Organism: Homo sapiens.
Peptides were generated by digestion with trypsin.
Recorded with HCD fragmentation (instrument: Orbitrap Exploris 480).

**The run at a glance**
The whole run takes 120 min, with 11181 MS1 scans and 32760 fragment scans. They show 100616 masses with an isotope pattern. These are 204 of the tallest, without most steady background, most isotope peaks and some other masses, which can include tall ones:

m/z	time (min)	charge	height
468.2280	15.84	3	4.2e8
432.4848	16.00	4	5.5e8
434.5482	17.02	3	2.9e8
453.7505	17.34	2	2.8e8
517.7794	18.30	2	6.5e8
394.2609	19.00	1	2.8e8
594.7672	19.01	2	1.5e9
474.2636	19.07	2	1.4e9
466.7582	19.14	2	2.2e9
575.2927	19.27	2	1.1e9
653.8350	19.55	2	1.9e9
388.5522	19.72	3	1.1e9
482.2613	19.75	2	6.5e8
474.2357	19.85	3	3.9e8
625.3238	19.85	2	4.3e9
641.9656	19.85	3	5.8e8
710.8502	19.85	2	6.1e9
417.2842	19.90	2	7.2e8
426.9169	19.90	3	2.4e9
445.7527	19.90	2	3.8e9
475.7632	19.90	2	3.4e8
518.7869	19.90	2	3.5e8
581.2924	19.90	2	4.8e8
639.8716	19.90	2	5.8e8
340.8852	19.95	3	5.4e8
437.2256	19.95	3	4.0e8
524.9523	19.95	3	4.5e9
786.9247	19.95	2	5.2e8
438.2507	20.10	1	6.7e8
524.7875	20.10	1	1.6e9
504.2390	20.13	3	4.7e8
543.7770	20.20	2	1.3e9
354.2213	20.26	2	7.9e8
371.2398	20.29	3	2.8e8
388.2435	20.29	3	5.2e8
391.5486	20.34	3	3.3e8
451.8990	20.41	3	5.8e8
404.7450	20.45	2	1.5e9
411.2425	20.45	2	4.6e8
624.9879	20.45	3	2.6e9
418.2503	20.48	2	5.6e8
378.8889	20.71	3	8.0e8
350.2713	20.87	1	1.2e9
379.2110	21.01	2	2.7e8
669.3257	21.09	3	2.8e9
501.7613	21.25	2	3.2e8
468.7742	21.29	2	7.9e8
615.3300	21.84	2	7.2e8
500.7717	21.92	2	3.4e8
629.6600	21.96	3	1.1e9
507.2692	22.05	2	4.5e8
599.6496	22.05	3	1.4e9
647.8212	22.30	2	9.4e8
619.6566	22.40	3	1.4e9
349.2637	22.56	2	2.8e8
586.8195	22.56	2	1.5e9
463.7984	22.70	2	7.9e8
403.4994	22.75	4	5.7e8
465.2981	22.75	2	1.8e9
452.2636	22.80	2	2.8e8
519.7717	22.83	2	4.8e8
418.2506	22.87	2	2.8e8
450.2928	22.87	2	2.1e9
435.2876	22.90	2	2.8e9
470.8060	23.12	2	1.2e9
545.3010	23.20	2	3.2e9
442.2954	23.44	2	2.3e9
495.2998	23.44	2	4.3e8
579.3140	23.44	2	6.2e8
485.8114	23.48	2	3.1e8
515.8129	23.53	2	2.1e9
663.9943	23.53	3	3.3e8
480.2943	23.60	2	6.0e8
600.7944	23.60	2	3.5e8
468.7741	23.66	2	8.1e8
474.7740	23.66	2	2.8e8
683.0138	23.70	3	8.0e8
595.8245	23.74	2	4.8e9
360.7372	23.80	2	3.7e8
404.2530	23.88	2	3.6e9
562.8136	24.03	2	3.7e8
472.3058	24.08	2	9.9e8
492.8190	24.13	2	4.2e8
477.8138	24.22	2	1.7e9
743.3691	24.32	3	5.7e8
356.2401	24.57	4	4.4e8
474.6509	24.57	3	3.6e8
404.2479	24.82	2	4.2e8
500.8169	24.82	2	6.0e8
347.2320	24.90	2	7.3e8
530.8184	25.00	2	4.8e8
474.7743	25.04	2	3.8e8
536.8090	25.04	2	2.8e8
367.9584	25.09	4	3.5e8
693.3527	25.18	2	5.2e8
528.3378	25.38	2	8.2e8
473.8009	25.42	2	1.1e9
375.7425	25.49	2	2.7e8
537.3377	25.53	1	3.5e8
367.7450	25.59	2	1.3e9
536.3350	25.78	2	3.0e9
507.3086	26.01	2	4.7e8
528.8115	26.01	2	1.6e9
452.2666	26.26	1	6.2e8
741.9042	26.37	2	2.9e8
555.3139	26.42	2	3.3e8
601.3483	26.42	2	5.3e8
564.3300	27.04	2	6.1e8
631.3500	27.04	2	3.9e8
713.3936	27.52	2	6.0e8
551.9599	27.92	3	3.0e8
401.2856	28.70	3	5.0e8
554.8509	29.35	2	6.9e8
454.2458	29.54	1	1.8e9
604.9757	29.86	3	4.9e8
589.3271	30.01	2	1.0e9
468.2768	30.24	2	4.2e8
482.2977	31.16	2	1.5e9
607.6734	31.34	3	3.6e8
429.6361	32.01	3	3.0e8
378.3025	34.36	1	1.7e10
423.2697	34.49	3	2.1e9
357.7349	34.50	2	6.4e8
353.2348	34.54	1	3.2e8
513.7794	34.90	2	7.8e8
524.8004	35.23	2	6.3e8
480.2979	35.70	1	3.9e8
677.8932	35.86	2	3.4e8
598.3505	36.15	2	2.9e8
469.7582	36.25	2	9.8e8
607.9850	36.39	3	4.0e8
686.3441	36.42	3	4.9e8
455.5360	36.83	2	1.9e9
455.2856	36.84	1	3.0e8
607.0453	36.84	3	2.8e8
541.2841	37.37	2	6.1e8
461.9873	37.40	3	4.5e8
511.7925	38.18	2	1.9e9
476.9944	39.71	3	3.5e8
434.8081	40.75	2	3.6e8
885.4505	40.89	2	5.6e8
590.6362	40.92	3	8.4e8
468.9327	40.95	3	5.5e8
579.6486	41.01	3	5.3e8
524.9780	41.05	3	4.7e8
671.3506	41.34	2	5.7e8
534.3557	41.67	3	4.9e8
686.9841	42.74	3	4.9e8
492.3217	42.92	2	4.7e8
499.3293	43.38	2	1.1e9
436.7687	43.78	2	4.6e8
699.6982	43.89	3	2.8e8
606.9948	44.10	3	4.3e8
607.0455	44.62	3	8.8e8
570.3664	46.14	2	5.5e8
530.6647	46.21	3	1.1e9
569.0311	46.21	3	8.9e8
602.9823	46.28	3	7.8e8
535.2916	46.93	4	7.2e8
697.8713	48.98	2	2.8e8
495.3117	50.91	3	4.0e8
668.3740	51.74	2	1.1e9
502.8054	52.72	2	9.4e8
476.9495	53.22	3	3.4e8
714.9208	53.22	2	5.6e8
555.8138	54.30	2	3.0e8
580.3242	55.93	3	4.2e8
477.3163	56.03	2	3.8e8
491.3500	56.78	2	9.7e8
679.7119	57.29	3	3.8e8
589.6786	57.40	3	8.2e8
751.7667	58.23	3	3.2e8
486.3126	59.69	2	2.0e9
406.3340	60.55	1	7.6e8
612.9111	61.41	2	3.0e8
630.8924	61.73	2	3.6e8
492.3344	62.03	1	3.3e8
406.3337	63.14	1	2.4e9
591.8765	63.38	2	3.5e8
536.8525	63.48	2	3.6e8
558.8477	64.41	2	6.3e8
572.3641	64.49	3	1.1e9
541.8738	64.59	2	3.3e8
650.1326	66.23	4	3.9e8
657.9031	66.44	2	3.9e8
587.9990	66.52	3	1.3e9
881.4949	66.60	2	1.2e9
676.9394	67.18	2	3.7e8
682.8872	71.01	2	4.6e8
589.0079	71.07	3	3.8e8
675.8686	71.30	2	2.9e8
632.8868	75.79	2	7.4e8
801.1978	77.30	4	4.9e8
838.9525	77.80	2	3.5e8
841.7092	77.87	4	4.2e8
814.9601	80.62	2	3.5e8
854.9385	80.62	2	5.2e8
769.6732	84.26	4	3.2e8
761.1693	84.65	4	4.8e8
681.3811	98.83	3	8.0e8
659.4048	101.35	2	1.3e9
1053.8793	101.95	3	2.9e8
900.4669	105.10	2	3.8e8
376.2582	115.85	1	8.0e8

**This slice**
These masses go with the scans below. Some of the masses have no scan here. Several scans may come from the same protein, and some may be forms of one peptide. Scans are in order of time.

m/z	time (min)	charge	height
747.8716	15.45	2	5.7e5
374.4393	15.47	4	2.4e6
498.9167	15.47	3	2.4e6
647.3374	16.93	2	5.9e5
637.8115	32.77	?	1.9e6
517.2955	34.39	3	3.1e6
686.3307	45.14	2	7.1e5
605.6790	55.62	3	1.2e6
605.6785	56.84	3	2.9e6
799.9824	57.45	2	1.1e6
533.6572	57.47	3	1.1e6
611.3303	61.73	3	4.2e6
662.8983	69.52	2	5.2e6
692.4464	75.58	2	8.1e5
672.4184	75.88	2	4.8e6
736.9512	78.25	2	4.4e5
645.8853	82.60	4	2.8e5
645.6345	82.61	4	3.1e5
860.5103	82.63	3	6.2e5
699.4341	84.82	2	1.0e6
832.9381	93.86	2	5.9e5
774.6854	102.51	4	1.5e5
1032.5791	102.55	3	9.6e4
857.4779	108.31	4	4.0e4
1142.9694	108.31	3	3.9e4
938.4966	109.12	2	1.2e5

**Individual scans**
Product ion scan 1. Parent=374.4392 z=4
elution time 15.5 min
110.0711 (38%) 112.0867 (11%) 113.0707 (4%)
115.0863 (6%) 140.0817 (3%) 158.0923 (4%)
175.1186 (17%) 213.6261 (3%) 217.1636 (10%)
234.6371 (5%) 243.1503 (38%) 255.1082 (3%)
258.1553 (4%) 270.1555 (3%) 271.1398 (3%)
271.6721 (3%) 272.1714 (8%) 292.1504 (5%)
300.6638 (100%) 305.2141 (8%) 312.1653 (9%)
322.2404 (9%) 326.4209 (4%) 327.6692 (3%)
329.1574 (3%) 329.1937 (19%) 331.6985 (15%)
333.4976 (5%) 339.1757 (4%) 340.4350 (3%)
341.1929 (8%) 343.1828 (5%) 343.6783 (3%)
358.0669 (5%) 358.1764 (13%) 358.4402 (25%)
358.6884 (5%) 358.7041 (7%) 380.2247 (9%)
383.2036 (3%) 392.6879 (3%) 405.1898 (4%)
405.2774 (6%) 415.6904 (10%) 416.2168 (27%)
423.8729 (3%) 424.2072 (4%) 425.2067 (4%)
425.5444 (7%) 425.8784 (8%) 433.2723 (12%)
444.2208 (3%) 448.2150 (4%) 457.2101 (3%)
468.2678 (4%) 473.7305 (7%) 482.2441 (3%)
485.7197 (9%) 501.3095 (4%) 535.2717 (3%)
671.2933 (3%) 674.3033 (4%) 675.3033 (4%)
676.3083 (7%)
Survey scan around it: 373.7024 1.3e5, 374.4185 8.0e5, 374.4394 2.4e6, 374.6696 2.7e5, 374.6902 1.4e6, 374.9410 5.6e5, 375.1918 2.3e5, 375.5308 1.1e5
Leading candidate: (+304.21)-RGM(+15.99)DDDRGPR (high)
Assigned peaks:
mz,ion
175.1186,y1
272.1714,y2
329.1937,y3
243.1503,y4²⁺
300.6638,y5²⁺
358.1764,y6²⁺
415.6904,y7²⁺
448.2150,b5²⁺
158.0923,y1-NH3
312.1653,y3-NH3
468.2678,y4-NH3
234.6371,y4-NH3²⁺
292.1504,y5-NH3²⁺
501.3095,b2-NH3
358.4402,p-CH4SO⁴⁺
329.1574,int. DRG
112.0867,imm R-NH3
305.2141,whole tag
358.6884,p-CH4SO⁴⁺ 13C

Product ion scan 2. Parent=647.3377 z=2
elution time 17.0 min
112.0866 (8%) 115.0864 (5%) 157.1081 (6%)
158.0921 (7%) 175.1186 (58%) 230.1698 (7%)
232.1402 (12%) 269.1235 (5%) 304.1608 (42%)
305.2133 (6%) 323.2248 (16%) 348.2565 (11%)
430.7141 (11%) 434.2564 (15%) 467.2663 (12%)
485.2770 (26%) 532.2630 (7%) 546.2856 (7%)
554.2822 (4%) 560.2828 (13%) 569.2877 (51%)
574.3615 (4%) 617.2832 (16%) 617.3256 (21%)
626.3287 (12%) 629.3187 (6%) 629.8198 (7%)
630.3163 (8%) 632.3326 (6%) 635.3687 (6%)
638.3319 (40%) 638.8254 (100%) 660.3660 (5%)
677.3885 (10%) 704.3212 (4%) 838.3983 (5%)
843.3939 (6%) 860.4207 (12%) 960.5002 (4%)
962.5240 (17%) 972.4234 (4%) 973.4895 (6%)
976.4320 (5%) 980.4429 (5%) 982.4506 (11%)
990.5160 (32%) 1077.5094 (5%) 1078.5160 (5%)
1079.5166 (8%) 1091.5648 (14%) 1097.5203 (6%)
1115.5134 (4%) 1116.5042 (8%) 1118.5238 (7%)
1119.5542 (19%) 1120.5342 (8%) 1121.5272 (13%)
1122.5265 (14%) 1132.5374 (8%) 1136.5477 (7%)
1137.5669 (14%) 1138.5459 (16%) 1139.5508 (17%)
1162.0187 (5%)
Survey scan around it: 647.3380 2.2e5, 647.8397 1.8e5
Leading candidate: (+304.21)-ESRPSEER (very low)
Assigned peaks:
mz,ion
175.1186,y1
304.1608,y2
617.2832,y5
860.4207,y7
430.7141,y7²⁺
434.2564,b1
677.3885,b3
990.5160,b6
1119.5542,b7
560.2828,b7²⁺
157.1081,y1-H2O
158.0921,y1-NH3
843.3939,y7-NH3
660.3660,b3-NH3
973.4895,b6-NH3
962.5240,a6
1091.5648,a7
638.3319,p-H2O²⁺
638.8254,p-NH3²⁺
112.0866,imm R-NH3
305.2133,whole tag

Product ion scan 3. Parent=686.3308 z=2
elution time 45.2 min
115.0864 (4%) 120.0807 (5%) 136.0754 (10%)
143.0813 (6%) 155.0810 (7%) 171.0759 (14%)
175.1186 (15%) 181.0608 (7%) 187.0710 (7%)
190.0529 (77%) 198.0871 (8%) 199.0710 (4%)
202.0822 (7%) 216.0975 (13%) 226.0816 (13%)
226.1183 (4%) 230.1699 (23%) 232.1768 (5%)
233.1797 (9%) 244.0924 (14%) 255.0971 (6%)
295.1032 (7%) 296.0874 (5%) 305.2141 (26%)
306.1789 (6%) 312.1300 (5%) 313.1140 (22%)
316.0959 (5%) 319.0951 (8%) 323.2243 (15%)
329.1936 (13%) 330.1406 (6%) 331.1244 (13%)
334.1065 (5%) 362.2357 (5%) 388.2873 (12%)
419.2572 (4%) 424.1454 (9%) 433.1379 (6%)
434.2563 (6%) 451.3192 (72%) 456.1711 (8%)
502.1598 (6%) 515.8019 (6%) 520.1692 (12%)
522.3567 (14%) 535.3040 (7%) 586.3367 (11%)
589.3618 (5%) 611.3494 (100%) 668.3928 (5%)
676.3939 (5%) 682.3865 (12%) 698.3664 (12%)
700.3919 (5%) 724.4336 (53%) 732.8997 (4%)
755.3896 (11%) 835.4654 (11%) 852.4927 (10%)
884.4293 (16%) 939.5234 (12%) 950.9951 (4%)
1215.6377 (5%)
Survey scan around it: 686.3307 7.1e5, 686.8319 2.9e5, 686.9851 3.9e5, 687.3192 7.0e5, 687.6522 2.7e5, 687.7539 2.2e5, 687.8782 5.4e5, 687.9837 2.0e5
Leading candidate: (+42.01)-M(+15.99)ENSQLC(+57.02)K(+304.21) (high)
Assigned peaks:
mz,ion
451.3192,y1
611.3494,y2
724.4336,y3
852.4927,y4
939.5234,y5
190.0529,b1
319.0951,b2
433.1379,b3
520.1692,b4
835.4654,y4-NH3
255.0971,b2-CH4SO
456.1711,b4-CH4SO
502.1598,b4-H2O
198.0871,int. SQ-H2O
202.0822,int. NS
216.0975,int. SQ
226.0816,int. EN-H2O
244.0924,int. EN
312.1300,int. NSQ-H2O
313.1140,int. ENS-H2O
330.1406,int. NSQ
331.1244,int. ENS
305.2141,whole tag
Further peaks fit a co-eluting peptide: (+304.21)-ETYGEM(+15.99)ADC(+57.02)C(+57.02)AK(+304.21) (3+, m/z 686.98): y2 522.3567, b2 535.3040, y3 682.3865, b3 698.3664, b4 755.3896, b5 884.4293

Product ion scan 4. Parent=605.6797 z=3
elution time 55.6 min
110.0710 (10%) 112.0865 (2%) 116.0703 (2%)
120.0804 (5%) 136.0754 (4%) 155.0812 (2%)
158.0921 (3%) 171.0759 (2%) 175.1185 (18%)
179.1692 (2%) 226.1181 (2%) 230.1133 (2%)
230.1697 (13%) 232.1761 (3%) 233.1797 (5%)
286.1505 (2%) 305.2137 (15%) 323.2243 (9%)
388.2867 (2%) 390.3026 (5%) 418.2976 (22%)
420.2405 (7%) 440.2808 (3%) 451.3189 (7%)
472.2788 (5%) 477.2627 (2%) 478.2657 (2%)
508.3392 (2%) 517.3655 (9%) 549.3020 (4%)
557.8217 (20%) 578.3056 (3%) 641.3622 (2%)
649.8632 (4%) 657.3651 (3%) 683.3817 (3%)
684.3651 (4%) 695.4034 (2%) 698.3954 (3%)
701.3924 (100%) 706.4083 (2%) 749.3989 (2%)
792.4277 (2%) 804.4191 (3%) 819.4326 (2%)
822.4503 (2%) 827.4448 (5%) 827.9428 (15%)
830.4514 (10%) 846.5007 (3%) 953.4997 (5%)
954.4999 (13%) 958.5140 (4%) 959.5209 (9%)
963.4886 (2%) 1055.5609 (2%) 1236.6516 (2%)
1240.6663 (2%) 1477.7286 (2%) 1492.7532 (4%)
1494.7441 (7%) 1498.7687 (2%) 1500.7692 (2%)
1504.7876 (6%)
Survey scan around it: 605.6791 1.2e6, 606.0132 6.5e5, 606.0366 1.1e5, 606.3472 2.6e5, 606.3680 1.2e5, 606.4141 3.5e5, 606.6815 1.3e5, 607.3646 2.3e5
Leading candidate: (+304.21)-N(+0.98)K(+304.21)FDPSLTQR (high)
Assigned peaks:
mz,ion
175.1185,y1
701.3924,y6
963.4886,y8
698.3954,y9²⁺
420.2405,b1
557.8217,b4²⁺
649.8632,b6²⁺
706.4083,b7²⁺
158.0921,y1-NH3
286.1505,y2-NH3
683.3817,y6-H2O
684.3651,y6-NH3
230.1133,int. TQ
695.4034,int. K(+304.21)FD
112.0865,imm R-NH3
120.0804,imm F
305.2137,whole tag

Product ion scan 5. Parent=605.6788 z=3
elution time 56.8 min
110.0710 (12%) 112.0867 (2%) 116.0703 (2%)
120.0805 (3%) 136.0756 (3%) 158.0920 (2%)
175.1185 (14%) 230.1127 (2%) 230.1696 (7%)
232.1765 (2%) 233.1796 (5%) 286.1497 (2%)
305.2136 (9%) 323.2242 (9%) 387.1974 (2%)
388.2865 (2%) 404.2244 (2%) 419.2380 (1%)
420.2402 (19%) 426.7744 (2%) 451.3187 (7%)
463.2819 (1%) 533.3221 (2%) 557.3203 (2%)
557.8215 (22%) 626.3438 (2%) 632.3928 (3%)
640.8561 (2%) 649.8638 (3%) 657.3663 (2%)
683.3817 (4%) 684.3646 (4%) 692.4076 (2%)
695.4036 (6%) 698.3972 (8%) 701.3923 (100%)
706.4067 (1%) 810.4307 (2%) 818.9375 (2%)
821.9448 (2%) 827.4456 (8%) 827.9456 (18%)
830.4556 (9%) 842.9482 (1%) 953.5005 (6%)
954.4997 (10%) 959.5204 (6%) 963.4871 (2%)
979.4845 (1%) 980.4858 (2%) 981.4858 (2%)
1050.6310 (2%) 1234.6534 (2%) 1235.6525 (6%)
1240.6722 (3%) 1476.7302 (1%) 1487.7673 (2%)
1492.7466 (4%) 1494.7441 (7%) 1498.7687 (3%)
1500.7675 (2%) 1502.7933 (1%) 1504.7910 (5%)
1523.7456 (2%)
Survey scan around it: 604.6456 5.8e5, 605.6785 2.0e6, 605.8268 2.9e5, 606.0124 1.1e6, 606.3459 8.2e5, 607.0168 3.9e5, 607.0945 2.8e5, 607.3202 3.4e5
Same precursor as scan 4. Shared peaks include that scan's b1, b4²⁺, b6²⁺, b7²⁺, y1, y6, y8 and y9²⁺.
Leading candidate: (+304.21)-N(+0.98)K(+304.21)FDPSLTQR (high)
Assigned peaks:
mz,ion
175.1185,y1
404.2244,y3
701.3923,y6
963.4871,y8
698.3972,y9²⁺
420.2402,b1
426.7744,b2²⁺
557.8215,b4²⁺
649.8638,b6²⁺
706.4067,b7²⁺
158.0920,y1-NH3
286.1497,y2-NH3
387.1974,y3-NH3
683.3817,y6-H2O
684.3646,y6-NH3
640.8561,b6-H2O²⁺
230.1127,int. TQ
695.4036,int. K(+304.21)FD
112.0867,imm R-NH3
120.0805,imm F
305.2136,whole tag

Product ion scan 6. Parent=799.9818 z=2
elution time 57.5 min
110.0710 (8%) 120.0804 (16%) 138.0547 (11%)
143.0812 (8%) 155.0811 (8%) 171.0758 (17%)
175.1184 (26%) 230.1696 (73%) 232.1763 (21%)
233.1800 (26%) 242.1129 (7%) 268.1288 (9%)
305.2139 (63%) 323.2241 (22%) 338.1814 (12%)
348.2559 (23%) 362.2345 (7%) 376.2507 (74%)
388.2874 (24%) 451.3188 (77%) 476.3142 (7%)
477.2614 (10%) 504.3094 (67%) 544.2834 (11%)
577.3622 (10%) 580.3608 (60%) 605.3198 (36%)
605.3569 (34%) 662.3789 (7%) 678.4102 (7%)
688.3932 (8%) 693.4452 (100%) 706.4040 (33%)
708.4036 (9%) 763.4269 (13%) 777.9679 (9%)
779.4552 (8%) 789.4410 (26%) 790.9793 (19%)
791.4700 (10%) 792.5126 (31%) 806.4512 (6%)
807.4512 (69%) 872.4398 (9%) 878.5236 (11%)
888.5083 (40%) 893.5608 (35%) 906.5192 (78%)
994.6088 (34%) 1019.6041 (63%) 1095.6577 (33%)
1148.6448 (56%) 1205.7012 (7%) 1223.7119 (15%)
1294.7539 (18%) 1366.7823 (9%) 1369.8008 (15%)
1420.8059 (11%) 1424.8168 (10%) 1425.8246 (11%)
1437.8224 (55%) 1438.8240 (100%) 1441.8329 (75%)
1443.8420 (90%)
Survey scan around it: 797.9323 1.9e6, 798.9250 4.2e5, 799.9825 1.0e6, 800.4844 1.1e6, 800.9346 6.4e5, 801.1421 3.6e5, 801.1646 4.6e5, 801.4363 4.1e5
Leading candidate: (+304.21)-AQTTTVLEK(+304.21) (high)
Assigned peaks:
mz,ion
451.3188,y1
580.3608,y2
693.4452,y3
792.5126,y4
893.5608,y5
994.6088,y6
1095.6577,y7
1223.7119,y8
376.2507,b1
504.3094,b2
605.3569,b3
706.4040,b4
807.4512,b5
906.5192,b6
1019.6041,b7
1148.6448,b8
1205.7012,y8-H2O
688.3932,b4-H2O
789.4410,b5-H2O
888.5083,b6-H2O
348.2559,a1
476.3142,a2
577.3622,a3
678.4102,a4
779.4552,a5
878.5236,a6
790.9793,p-H2O²⁺
791.4700,p-NH3²⁺
305.2139,whole tag

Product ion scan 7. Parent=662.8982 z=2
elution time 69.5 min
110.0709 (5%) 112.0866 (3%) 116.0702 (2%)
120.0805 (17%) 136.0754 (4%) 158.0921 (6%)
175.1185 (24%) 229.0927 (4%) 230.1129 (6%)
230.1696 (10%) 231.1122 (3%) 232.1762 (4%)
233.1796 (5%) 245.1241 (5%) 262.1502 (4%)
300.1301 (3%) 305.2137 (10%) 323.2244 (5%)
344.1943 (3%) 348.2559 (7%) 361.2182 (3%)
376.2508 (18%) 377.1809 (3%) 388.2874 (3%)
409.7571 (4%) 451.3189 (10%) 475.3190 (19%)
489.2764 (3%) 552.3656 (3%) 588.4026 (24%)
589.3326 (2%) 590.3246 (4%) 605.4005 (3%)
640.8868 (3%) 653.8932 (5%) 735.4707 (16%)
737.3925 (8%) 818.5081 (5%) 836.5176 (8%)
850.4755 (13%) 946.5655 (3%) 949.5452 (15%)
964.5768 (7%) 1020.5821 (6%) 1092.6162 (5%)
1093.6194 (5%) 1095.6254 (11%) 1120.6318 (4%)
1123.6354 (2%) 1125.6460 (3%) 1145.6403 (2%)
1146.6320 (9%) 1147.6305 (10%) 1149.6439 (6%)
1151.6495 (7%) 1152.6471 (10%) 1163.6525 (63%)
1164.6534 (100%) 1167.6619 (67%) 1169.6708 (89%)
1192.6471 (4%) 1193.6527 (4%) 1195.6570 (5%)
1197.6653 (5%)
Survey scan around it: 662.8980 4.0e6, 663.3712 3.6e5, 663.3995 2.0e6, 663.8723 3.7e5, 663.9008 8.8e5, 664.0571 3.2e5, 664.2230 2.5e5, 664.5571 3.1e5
Leading candidate: (+304.21)-AVIFTQVSR (high)
Assigned peaks:
mz,ion
175.1185,y1
262.1502,y2
361.2182,y3
489.2764,y4
590.3246,y5
737.3925,y6
850.4755,y7
949.5452,y8
376.2508,b1
475.3190,b2
588.4026,b3
735.4707,b4
836.5176,b5
964.5768,b6
158.0921,y1-NH3
245.1241,y2-NH3
344.1943,y3-NH3
818.5081,b5-H2O
946.5655,b6-H2O
348.2559,a1
653.8932,p-H2O²⁺
377.1809,int. FTQ
112.0866,imm R-NH3
120.0805,imm F
305.2137,whole tag

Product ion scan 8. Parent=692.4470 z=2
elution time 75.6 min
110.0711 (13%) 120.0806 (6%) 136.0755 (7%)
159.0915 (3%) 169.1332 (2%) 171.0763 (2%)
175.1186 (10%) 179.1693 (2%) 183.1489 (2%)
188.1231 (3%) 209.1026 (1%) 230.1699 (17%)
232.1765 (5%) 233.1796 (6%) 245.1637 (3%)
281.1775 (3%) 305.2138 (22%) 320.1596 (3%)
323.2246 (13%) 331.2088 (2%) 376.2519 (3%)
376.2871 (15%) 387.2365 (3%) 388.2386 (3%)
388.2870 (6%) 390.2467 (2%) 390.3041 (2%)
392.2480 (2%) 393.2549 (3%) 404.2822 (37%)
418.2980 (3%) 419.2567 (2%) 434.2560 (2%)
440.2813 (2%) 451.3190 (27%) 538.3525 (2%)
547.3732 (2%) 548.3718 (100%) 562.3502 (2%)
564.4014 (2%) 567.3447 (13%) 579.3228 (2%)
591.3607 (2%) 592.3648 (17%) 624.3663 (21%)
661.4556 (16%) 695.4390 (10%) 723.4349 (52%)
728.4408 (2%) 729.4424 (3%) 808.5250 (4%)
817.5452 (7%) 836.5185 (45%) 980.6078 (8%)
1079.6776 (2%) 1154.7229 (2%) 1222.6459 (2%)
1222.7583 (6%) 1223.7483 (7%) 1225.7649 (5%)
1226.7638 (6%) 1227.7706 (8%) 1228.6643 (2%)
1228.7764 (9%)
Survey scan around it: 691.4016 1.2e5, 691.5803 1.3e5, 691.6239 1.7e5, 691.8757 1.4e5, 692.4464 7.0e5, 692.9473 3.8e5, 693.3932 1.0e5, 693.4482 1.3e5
Leading candidate: (+304.21)-VYGVIPK(+304.21) (high)
Assigned peaks:
mz,ion
451.3190,y1
548.3718,y2
661.4556,y3
817.5452,y5
980.6078,y6
404.2822,b1
567.3447,b2
624.3663,b3
723.4349,b4
836.5185,b5
376.2871,a1
695.4390,a4
808.5250,a5
320.1596,int. YGV
136.0755,imm Y
305.2138,whole tag

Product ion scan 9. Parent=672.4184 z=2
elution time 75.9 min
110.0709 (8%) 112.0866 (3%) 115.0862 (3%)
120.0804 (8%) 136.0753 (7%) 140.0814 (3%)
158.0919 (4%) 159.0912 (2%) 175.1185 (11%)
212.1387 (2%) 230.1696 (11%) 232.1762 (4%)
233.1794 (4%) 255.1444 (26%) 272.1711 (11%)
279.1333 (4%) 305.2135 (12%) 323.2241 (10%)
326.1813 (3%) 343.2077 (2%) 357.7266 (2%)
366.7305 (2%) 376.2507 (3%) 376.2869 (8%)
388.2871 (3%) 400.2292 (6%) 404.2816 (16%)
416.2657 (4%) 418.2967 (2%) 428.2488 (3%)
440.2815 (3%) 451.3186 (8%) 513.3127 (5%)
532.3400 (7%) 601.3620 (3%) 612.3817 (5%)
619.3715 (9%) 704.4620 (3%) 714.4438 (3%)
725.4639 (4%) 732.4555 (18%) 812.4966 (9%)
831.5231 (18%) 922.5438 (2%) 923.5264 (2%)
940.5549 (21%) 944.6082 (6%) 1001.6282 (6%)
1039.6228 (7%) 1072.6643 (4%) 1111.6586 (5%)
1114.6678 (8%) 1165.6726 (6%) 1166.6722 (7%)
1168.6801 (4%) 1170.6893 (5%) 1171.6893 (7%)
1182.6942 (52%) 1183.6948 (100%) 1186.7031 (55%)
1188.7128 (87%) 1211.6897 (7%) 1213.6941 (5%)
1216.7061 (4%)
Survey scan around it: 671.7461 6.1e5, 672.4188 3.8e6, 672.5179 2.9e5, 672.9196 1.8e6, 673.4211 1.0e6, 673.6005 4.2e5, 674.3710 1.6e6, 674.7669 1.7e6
Leading candidate: (+304.21)-VQSLVLGAPR (high)
Assigned peaks:
mz,ion
175.1185,y1
272.1711,y2
343.2077,y3
400.2292,y4
513.3127,y5
612.3817,y6
725.4639,y7
812.4966,y8
940.5549,y9
404.2816,b1
532.3400,b2
619.3715,b3
732.4555,b4
831.5231,b5
944.6082,b6
1001.6282,b7
1072.6643,b8
158.0919,y1-NH3
255.1444,y2-NH3
326.1813,y3-NH3
922.5438,y9-H2O
923.5264,y9-NH3
601.3620,b3-H2O
714.4438,b4-H2O
376.2869,a1
704.4620,a4
428.2488,int. QSLV
112.0866,imm R-NH3
305.2135,whole tag

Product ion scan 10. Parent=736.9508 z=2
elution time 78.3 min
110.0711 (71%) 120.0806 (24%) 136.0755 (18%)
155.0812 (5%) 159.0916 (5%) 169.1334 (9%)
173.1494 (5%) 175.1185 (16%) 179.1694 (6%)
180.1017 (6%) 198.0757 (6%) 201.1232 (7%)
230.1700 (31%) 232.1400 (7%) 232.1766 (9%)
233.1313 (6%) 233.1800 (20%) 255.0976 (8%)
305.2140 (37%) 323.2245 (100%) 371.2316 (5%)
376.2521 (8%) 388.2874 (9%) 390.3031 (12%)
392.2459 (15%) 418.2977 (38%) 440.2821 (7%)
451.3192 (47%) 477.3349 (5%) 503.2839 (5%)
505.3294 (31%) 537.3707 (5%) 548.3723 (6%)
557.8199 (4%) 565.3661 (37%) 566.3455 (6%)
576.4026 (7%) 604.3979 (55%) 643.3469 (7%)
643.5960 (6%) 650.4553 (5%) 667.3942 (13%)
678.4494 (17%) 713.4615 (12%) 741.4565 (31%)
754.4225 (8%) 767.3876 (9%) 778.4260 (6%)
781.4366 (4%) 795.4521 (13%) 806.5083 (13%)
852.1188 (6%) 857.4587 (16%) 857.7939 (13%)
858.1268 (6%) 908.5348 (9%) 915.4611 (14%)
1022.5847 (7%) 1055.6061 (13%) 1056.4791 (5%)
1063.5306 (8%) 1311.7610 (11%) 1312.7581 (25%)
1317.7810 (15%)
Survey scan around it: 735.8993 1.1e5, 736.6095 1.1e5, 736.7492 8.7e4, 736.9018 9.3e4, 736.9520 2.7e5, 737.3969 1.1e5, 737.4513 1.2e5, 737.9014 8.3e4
Leading candidate: (+304.21)-IFIQTDK(+304.21) (low) / (+304.21)-IIFQTDK(+304.21) (very low) / (+304.21)-FIIQSEK(+304.21) (very low)
Assigned peaks (top candidate):
mz,ion
451.3192,y1
566.3455,y2
667.3942,y3
795.4521,y4
908.5348,y5
1055.6061,y6
418.2977,b1
565.3661,b2
678.4494,b3
806.5083,b4
1022.5847,b6
778.4260,y4-NH3
390.3031,a1
537.3707,a2
650.4553,a3
120.0806,imm F
305.2140,whole tag

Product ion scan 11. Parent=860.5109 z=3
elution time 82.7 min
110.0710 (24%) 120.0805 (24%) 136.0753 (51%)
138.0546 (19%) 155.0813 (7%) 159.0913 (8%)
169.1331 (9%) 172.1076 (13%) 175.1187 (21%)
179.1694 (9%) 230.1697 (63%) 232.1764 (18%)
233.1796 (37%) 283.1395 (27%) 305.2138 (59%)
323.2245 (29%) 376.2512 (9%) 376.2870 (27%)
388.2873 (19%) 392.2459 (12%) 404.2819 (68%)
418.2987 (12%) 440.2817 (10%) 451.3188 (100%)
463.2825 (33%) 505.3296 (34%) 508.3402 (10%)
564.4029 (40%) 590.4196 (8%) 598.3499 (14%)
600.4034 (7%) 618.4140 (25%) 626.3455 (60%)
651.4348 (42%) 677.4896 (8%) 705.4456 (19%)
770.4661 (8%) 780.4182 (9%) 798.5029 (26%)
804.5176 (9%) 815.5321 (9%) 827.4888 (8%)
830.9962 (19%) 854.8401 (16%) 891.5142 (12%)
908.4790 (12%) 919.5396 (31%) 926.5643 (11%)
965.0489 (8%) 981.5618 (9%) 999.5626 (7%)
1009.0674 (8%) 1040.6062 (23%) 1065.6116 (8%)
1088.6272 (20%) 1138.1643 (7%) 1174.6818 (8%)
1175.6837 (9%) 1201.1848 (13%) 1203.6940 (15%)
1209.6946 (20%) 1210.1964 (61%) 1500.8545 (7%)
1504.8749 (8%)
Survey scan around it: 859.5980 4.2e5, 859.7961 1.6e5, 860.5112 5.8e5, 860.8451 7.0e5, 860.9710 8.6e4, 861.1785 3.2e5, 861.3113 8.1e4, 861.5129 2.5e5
Leading candidate: (+304.21)-VTISVDTSK(+304.21)NQFSLK(+304.21) (high)
Assigned peaks:
mz,ion
451.3188,y1
564.4029,y2
651.4348,y3
798.5029,y4
926.5643,y5
1040.6062,y6
830.9962,y9²⁺
981.5618,y12²⁺
1088.6272,y14²⁺
404.2819,b1
505.3296,b2
618.4140,b3
705.4456,b4
804.5176,b5
919.5396,b6
770.4661,b9²⁺
827.4888,b10²⁺
891.5142,b11²⁺
965.0489,b12²⁺
600.4034,b3-H2O
999.5626,b13-H2O²⁺
376.2870,a1
590.4196,a3
854.8401,p-NH3³⁺
120.0805,imm F
305.2138,whole tag

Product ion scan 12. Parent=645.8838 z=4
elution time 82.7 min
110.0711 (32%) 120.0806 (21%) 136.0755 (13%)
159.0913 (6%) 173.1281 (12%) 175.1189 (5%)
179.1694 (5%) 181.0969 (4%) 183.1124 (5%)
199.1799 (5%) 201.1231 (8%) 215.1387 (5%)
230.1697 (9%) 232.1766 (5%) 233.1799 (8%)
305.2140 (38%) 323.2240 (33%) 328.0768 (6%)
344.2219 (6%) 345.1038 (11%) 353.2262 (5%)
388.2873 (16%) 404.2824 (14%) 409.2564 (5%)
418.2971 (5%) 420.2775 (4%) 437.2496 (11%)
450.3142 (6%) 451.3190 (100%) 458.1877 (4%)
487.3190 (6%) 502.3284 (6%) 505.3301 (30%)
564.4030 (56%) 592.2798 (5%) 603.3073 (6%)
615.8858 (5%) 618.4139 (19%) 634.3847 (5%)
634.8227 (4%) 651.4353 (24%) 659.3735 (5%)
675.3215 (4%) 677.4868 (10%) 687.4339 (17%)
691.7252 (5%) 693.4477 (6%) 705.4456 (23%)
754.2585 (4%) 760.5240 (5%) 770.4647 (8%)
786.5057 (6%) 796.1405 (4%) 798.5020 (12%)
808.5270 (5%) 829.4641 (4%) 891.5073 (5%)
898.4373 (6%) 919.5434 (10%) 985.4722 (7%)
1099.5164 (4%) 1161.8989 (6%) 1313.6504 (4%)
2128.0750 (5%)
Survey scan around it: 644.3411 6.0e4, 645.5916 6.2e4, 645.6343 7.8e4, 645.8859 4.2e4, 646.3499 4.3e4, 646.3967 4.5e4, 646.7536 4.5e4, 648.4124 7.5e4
Leading candidate: (+304.21)-VTISVDTSK(+304.21)NQFSLK(+304.21) selected as M+1 (fairly high)
Assigned peaks:
mz,ion
451.3190,y1
564.4030,y2
651.4353,y3
798.5020,y4
404.2824,b1
505.3301,b2
618.4139,b3
705.4456,b4
919.5434,b6
770.4647,b9²⁺
891.5073,b11²⁺
487.3190,b2-H2O
687.4339,b4-H2O
786.5057,b5-H2O
173.1281,int. IS-CO
183.1124,int. IS-H2O
201.1231,int. IS
215.1387,int. TI
634.3847,int. SK(+304.21)N
120.0806,imm F
305.2140,whole tag

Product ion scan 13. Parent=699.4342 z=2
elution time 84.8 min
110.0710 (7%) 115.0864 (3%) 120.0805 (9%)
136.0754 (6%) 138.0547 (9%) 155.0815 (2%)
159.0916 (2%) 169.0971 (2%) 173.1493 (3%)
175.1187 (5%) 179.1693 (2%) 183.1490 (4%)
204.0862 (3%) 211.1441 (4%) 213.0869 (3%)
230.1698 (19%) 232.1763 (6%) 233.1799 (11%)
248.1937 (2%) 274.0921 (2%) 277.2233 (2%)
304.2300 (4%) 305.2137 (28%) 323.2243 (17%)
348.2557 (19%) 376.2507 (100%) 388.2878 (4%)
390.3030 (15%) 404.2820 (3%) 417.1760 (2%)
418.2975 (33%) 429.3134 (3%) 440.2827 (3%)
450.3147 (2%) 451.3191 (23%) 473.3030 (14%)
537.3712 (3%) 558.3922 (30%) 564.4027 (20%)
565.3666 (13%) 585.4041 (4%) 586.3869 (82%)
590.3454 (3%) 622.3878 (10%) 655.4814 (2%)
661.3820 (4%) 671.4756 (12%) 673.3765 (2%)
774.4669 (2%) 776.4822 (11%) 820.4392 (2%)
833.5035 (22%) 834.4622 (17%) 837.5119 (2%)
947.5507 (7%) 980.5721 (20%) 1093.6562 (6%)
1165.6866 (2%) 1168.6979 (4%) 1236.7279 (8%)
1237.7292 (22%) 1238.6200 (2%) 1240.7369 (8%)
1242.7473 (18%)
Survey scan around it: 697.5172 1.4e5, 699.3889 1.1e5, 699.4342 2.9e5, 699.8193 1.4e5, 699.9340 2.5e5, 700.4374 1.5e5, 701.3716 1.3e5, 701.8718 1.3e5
Leading candidate: (+304.21)-LFGPDLK(+304.21) (fairly high)
Assigned peaks:
mz,ion
451.3191,y1
564.4027,y2
776.4822,y4
833.5035,y5
980.5721,y6
418.2975,b1
565.3666,b2
622.3878,b3
834.4622,b5
947.5507,b6
390.3030,a1
537.3712,a2
417.1760,int. FGPD
120.0805,imm F
305.2137,whole tag

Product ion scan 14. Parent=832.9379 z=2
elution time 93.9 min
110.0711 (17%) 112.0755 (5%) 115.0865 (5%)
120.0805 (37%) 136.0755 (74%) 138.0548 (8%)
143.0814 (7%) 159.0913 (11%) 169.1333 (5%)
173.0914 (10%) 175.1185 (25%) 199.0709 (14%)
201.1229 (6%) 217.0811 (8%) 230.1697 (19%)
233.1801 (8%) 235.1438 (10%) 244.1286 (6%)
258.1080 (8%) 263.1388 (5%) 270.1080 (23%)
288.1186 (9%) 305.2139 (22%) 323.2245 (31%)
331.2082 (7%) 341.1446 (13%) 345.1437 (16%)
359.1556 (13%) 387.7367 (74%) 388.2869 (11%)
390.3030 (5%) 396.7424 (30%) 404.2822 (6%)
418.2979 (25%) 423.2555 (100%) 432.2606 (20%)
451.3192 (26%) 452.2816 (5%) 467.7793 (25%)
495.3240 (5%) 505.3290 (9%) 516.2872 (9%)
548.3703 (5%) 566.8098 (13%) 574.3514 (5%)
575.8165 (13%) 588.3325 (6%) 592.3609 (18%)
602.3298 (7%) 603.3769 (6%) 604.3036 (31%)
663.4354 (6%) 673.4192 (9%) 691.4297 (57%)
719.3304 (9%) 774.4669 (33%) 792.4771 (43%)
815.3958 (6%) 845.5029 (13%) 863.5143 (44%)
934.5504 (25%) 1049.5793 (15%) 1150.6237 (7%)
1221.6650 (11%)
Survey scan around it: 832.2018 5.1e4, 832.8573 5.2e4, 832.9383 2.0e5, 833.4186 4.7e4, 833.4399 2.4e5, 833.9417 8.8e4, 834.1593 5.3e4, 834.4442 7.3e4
Leading candidate: (+304.21)-LSSVTAADTAVYY (high)
Assigned peaks:
mz,ion
345.1437,y2
418.2979,b1
505.3290,b2
592.3609,b3
691.4297,b4
792.4771,b5
863.5143,b6
934.5504,b7
1049.5793,b8
1150.6237,b9
1221.6650,b10
574.3514,b3-H2O
673.4192,b4-H2O
774.4669,b5-H2O
845.5029,b6-H2O
390.3030,a1
663.4354,a4
244.1286,int. TAA
258.1080,int. AAD
270.1080,int. ADT-H2O
288.1186,int. ADT
359.1556,int. TAAD
136.0755,imm Y
305.2139,whole tag

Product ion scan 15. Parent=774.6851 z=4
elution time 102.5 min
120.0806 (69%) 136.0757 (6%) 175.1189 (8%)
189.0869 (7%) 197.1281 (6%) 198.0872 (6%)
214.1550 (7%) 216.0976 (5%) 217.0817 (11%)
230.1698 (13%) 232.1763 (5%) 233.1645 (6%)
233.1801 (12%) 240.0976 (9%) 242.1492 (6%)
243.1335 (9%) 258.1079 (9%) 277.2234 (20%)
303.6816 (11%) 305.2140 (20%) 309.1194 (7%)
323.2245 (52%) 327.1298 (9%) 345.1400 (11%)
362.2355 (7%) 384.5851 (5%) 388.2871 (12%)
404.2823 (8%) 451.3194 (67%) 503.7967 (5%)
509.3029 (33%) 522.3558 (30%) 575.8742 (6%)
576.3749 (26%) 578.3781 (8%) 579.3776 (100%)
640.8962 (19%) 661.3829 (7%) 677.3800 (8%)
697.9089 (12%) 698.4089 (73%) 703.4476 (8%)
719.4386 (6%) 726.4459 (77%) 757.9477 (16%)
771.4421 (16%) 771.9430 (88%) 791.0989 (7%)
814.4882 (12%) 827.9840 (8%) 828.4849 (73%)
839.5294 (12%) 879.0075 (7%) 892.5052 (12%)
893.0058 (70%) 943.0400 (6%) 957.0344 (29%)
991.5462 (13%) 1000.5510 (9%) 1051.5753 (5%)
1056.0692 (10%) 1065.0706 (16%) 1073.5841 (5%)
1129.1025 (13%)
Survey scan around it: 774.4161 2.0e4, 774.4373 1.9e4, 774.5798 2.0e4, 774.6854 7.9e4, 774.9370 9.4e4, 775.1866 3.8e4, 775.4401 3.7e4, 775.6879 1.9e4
Leading candidate: (+304.21)-GFPIK(+304.21)EDFLEQSEQLFGAK(+304.21) (high)
Assigned peaks:
mz,ion
451.3194,y1
522.3558,y2
579.3776,y3
726.4459,y4
839.5294,y5
362.2355,b1
509.3029,b2
719.4386,b4
576.3749,b5²⁺
640.8962,b6²⁺
698.4089,b7²⁺
771.9430,b8²⁺
828.4849,b9²⁺
893.0058,b10²⁺
957.0344,b11²⁺
1000.5510,b12²⁺
1065.0706,b13²⁺
1129.1025,b14²⁺
991.5462,b12-H2O²⁺
1056.0692,b13-H2O²⁺
189.0869,int. SE-CO
198.0872,int. QS-H2O
214.1550,int. QL-CO
216.0976,int. QS
217.0817,int. SE
240.0976,int. EQ-H2O
242.1492,int. QL
243.1335,int. LE
258.1079,int. EQ
327.1298,int. EQS-H2O
345.1400,int. EQS
677.3800,int. K(+304.21)ED
120.0806,imm F
305.2140,whole tag

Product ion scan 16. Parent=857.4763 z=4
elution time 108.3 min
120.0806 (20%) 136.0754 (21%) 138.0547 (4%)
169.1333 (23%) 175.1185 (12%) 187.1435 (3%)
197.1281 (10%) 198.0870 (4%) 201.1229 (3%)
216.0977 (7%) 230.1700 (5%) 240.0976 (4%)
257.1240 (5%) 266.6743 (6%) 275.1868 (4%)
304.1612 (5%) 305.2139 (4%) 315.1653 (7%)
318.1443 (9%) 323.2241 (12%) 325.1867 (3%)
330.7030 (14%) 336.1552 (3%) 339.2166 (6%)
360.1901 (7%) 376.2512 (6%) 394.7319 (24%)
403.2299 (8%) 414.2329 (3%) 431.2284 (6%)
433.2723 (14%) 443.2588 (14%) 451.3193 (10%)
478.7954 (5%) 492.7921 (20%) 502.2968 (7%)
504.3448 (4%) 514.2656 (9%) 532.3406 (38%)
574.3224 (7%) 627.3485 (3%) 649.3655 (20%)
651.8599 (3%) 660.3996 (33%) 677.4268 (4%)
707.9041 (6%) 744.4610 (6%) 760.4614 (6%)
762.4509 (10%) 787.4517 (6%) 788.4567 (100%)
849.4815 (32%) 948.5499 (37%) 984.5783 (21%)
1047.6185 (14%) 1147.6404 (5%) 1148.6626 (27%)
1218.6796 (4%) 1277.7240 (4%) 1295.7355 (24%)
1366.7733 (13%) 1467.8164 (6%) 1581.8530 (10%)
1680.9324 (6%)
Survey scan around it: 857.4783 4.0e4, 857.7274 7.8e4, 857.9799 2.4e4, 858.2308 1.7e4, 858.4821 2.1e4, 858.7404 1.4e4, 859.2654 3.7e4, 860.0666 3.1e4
Leading candidate: (+304.21)-AGVQQPVYATIGSGIVNTAFTVVSLFVVER (high)
Assigned peaks:
mz,ion
175.1185,y1
304.1612,y2
403.2299,y3
502.2968,y4
649.3655,y5
325.1867,y5²⁺
762.4509,y6
849.4815,y7
948.5499,y8
1047.6185,y9
1148.6626,y10
1295.7355,y11
1366.7733,y12
1467.8164,y13
1581.8530,y14
1680.9324,y15
376.2512,b1
433.2723,b2
532.3406,b3
660.3996,b4
788.4567,b5
984.5783,b7
1147.6404,b8
1218.6796,b9
1277.7240,y11-H2O
504.3448,a3
760.4614,a5
169.1333,int. PV-CO
197.1281,int. PV
198.0870,int. NT-H2O
201.1229,int. TV
216.0977,int. NT
257.1240,int. QQ
315.1653,int. VNT
318.1443,int. YAT-H2O
336.1552,int. YAT
360.1901,int. PVY
431.2284,int. PVYA
120.0806,imm F
136.0754,imm Y
305.2139,whole tag

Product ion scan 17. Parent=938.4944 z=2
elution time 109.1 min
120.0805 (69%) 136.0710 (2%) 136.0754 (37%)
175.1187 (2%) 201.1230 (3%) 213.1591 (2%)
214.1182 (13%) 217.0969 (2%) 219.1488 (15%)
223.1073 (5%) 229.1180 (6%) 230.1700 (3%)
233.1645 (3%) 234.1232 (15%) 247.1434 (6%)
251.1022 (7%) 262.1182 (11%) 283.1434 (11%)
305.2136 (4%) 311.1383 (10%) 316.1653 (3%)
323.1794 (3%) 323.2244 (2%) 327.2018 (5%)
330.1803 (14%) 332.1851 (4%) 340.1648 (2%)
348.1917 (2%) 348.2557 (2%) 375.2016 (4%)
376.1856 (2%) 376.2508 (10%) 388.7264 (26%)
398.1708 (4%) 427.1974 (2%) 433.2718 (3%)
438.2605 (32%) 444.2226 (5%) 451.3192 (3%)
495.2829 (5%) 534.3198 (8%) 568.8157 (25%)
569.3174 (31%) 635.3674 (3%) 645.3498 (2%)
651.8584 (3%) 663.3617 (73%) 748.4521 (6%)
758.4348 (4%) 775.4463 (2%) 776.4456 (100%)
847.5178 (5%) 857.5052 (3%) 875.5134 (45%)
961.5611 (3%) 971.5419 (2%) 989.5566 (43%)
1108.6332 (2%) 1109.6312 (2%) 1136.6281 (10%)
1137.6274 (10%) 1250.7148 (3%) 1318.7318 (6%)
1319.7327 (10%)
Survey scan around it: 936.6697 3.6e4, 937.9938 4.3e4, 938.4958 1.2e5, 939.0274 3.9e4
Leading candidate: no reliable match

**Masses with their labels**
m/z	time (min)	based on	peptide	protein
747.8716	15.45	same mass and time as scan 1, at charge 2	(+304.21)-RGM(+15.99)DDDRGPR	EIF3A
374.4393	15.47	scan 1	(+304.21)-RGM(+15.99)DDDRGPR	EIF3A
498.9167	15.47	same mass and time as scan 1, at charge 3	(+304.21)-RGM(+15.99)DDDRGPR	EIF3A
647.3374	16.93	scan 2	(+304.21)-ESRPSEER (only a guess)	EIF3A, if the peptide is right
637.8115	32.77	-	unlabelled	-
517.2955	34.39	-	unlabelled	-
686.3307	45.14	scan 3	(+42.01)-M(+15.99)ENSQLC(+57.02)K(+304.21)	HNRNPA0
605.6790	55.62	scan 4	(+304.21)-N(+0.98)K(+304.21)FDPSLTQR	SERPINF2
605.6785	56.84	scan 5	(+304.21)-N(+0.98)K(+304.21)FDPSLTQR	SERPINF2
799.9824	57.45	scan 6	(+304.21)-AQTTTVLEK(+304.21)	ITGAX
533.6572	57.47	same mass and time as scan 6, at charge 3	(+304.21)-AQTTTVLEK(+304.21)	ITGAX
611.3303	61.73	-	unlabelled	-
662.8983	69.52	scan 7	(+304.21)-AVIFTQVSR	ITGAX (or a close relative)
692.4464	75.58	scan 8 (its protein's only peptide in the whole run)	(+304.21)-VYGVIPK(+304.21)	RNASET2 (rests on one peptide)
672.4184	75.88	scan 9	(+304.21)-VQSLVLGAPR	ITGAX (or a close relative)
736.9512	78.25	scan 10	(+304.21)-IFIQTDK(+304.21) (only a guess)	-
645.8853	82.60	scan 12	(+304.21)-VTISVDTSK(+304.21)NQFSLK(+304.21) selected as M+1	IGHV4-31 (or a close relative)
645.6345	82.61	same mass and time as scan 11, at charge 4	(+304.21)-VTISVDTSK(+304.21)NQFSLK(+304.21)	IGHV4-31 (or a close relative)
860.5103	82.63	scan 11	(+304.21)-VTISVDTSK(+304.21)NQFSLK(+304.21)	IGHV4-31 (or a close relative)
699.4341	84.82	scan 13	(+304.21)-LFGPDLK(+304.21)	SERPINF2
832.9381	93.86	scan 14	(+304.21)-LSSVTAADTAVYY	IGHV4-31 (or a close relative)
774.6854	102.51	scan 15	(+304.21)-GFPIK(+304.21)EDFLEQSEQLFGAK(+304.21)	SERPINF2
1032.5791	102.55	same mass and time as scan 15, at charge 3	(+304.21)-GFPIK(+304.21)EDFLEQSEQLFGAK(+304.21)	SERPINF2
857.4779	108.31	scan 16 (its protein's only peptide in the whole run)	(+304.21)-AGVQQPVYATIGSGIVNTAFTVVSLFVVER	SLC2A1 (rests on one peptide)
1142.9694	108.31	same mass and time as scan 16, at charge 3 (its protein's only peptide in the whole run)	(+304.21)-AGVQQPVYATIGSGIVNTAFTVVSLFVVER	SLC2A1 (rests on one peptide)
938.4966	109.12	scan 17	unlabelled	-

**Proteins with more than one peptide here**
- Scans 4, 5, 13 and 15: 3 peptides of Alpha-2-antiplasmin (SERPINF2, P08697). These scans cover residues 171-189, 243-252 and 469-475 of its 491 residues.
- Scans 6, 7 and 9: 3 peptides of Integrin alpha-X (ITGAX, P20702). These scans cover residues 417-426, 433-441 and 1091-1099 of its 1163 residues. 2 of the peptides could also come from a close relative.
- Scans 11, 12 and 14: 2 peptides of Immunoglobulin heavy variable 4-31 (IGHV4-31, P0DP07). These scans cover residues 88-115 of its 118 residues. Each could also come from a close relative.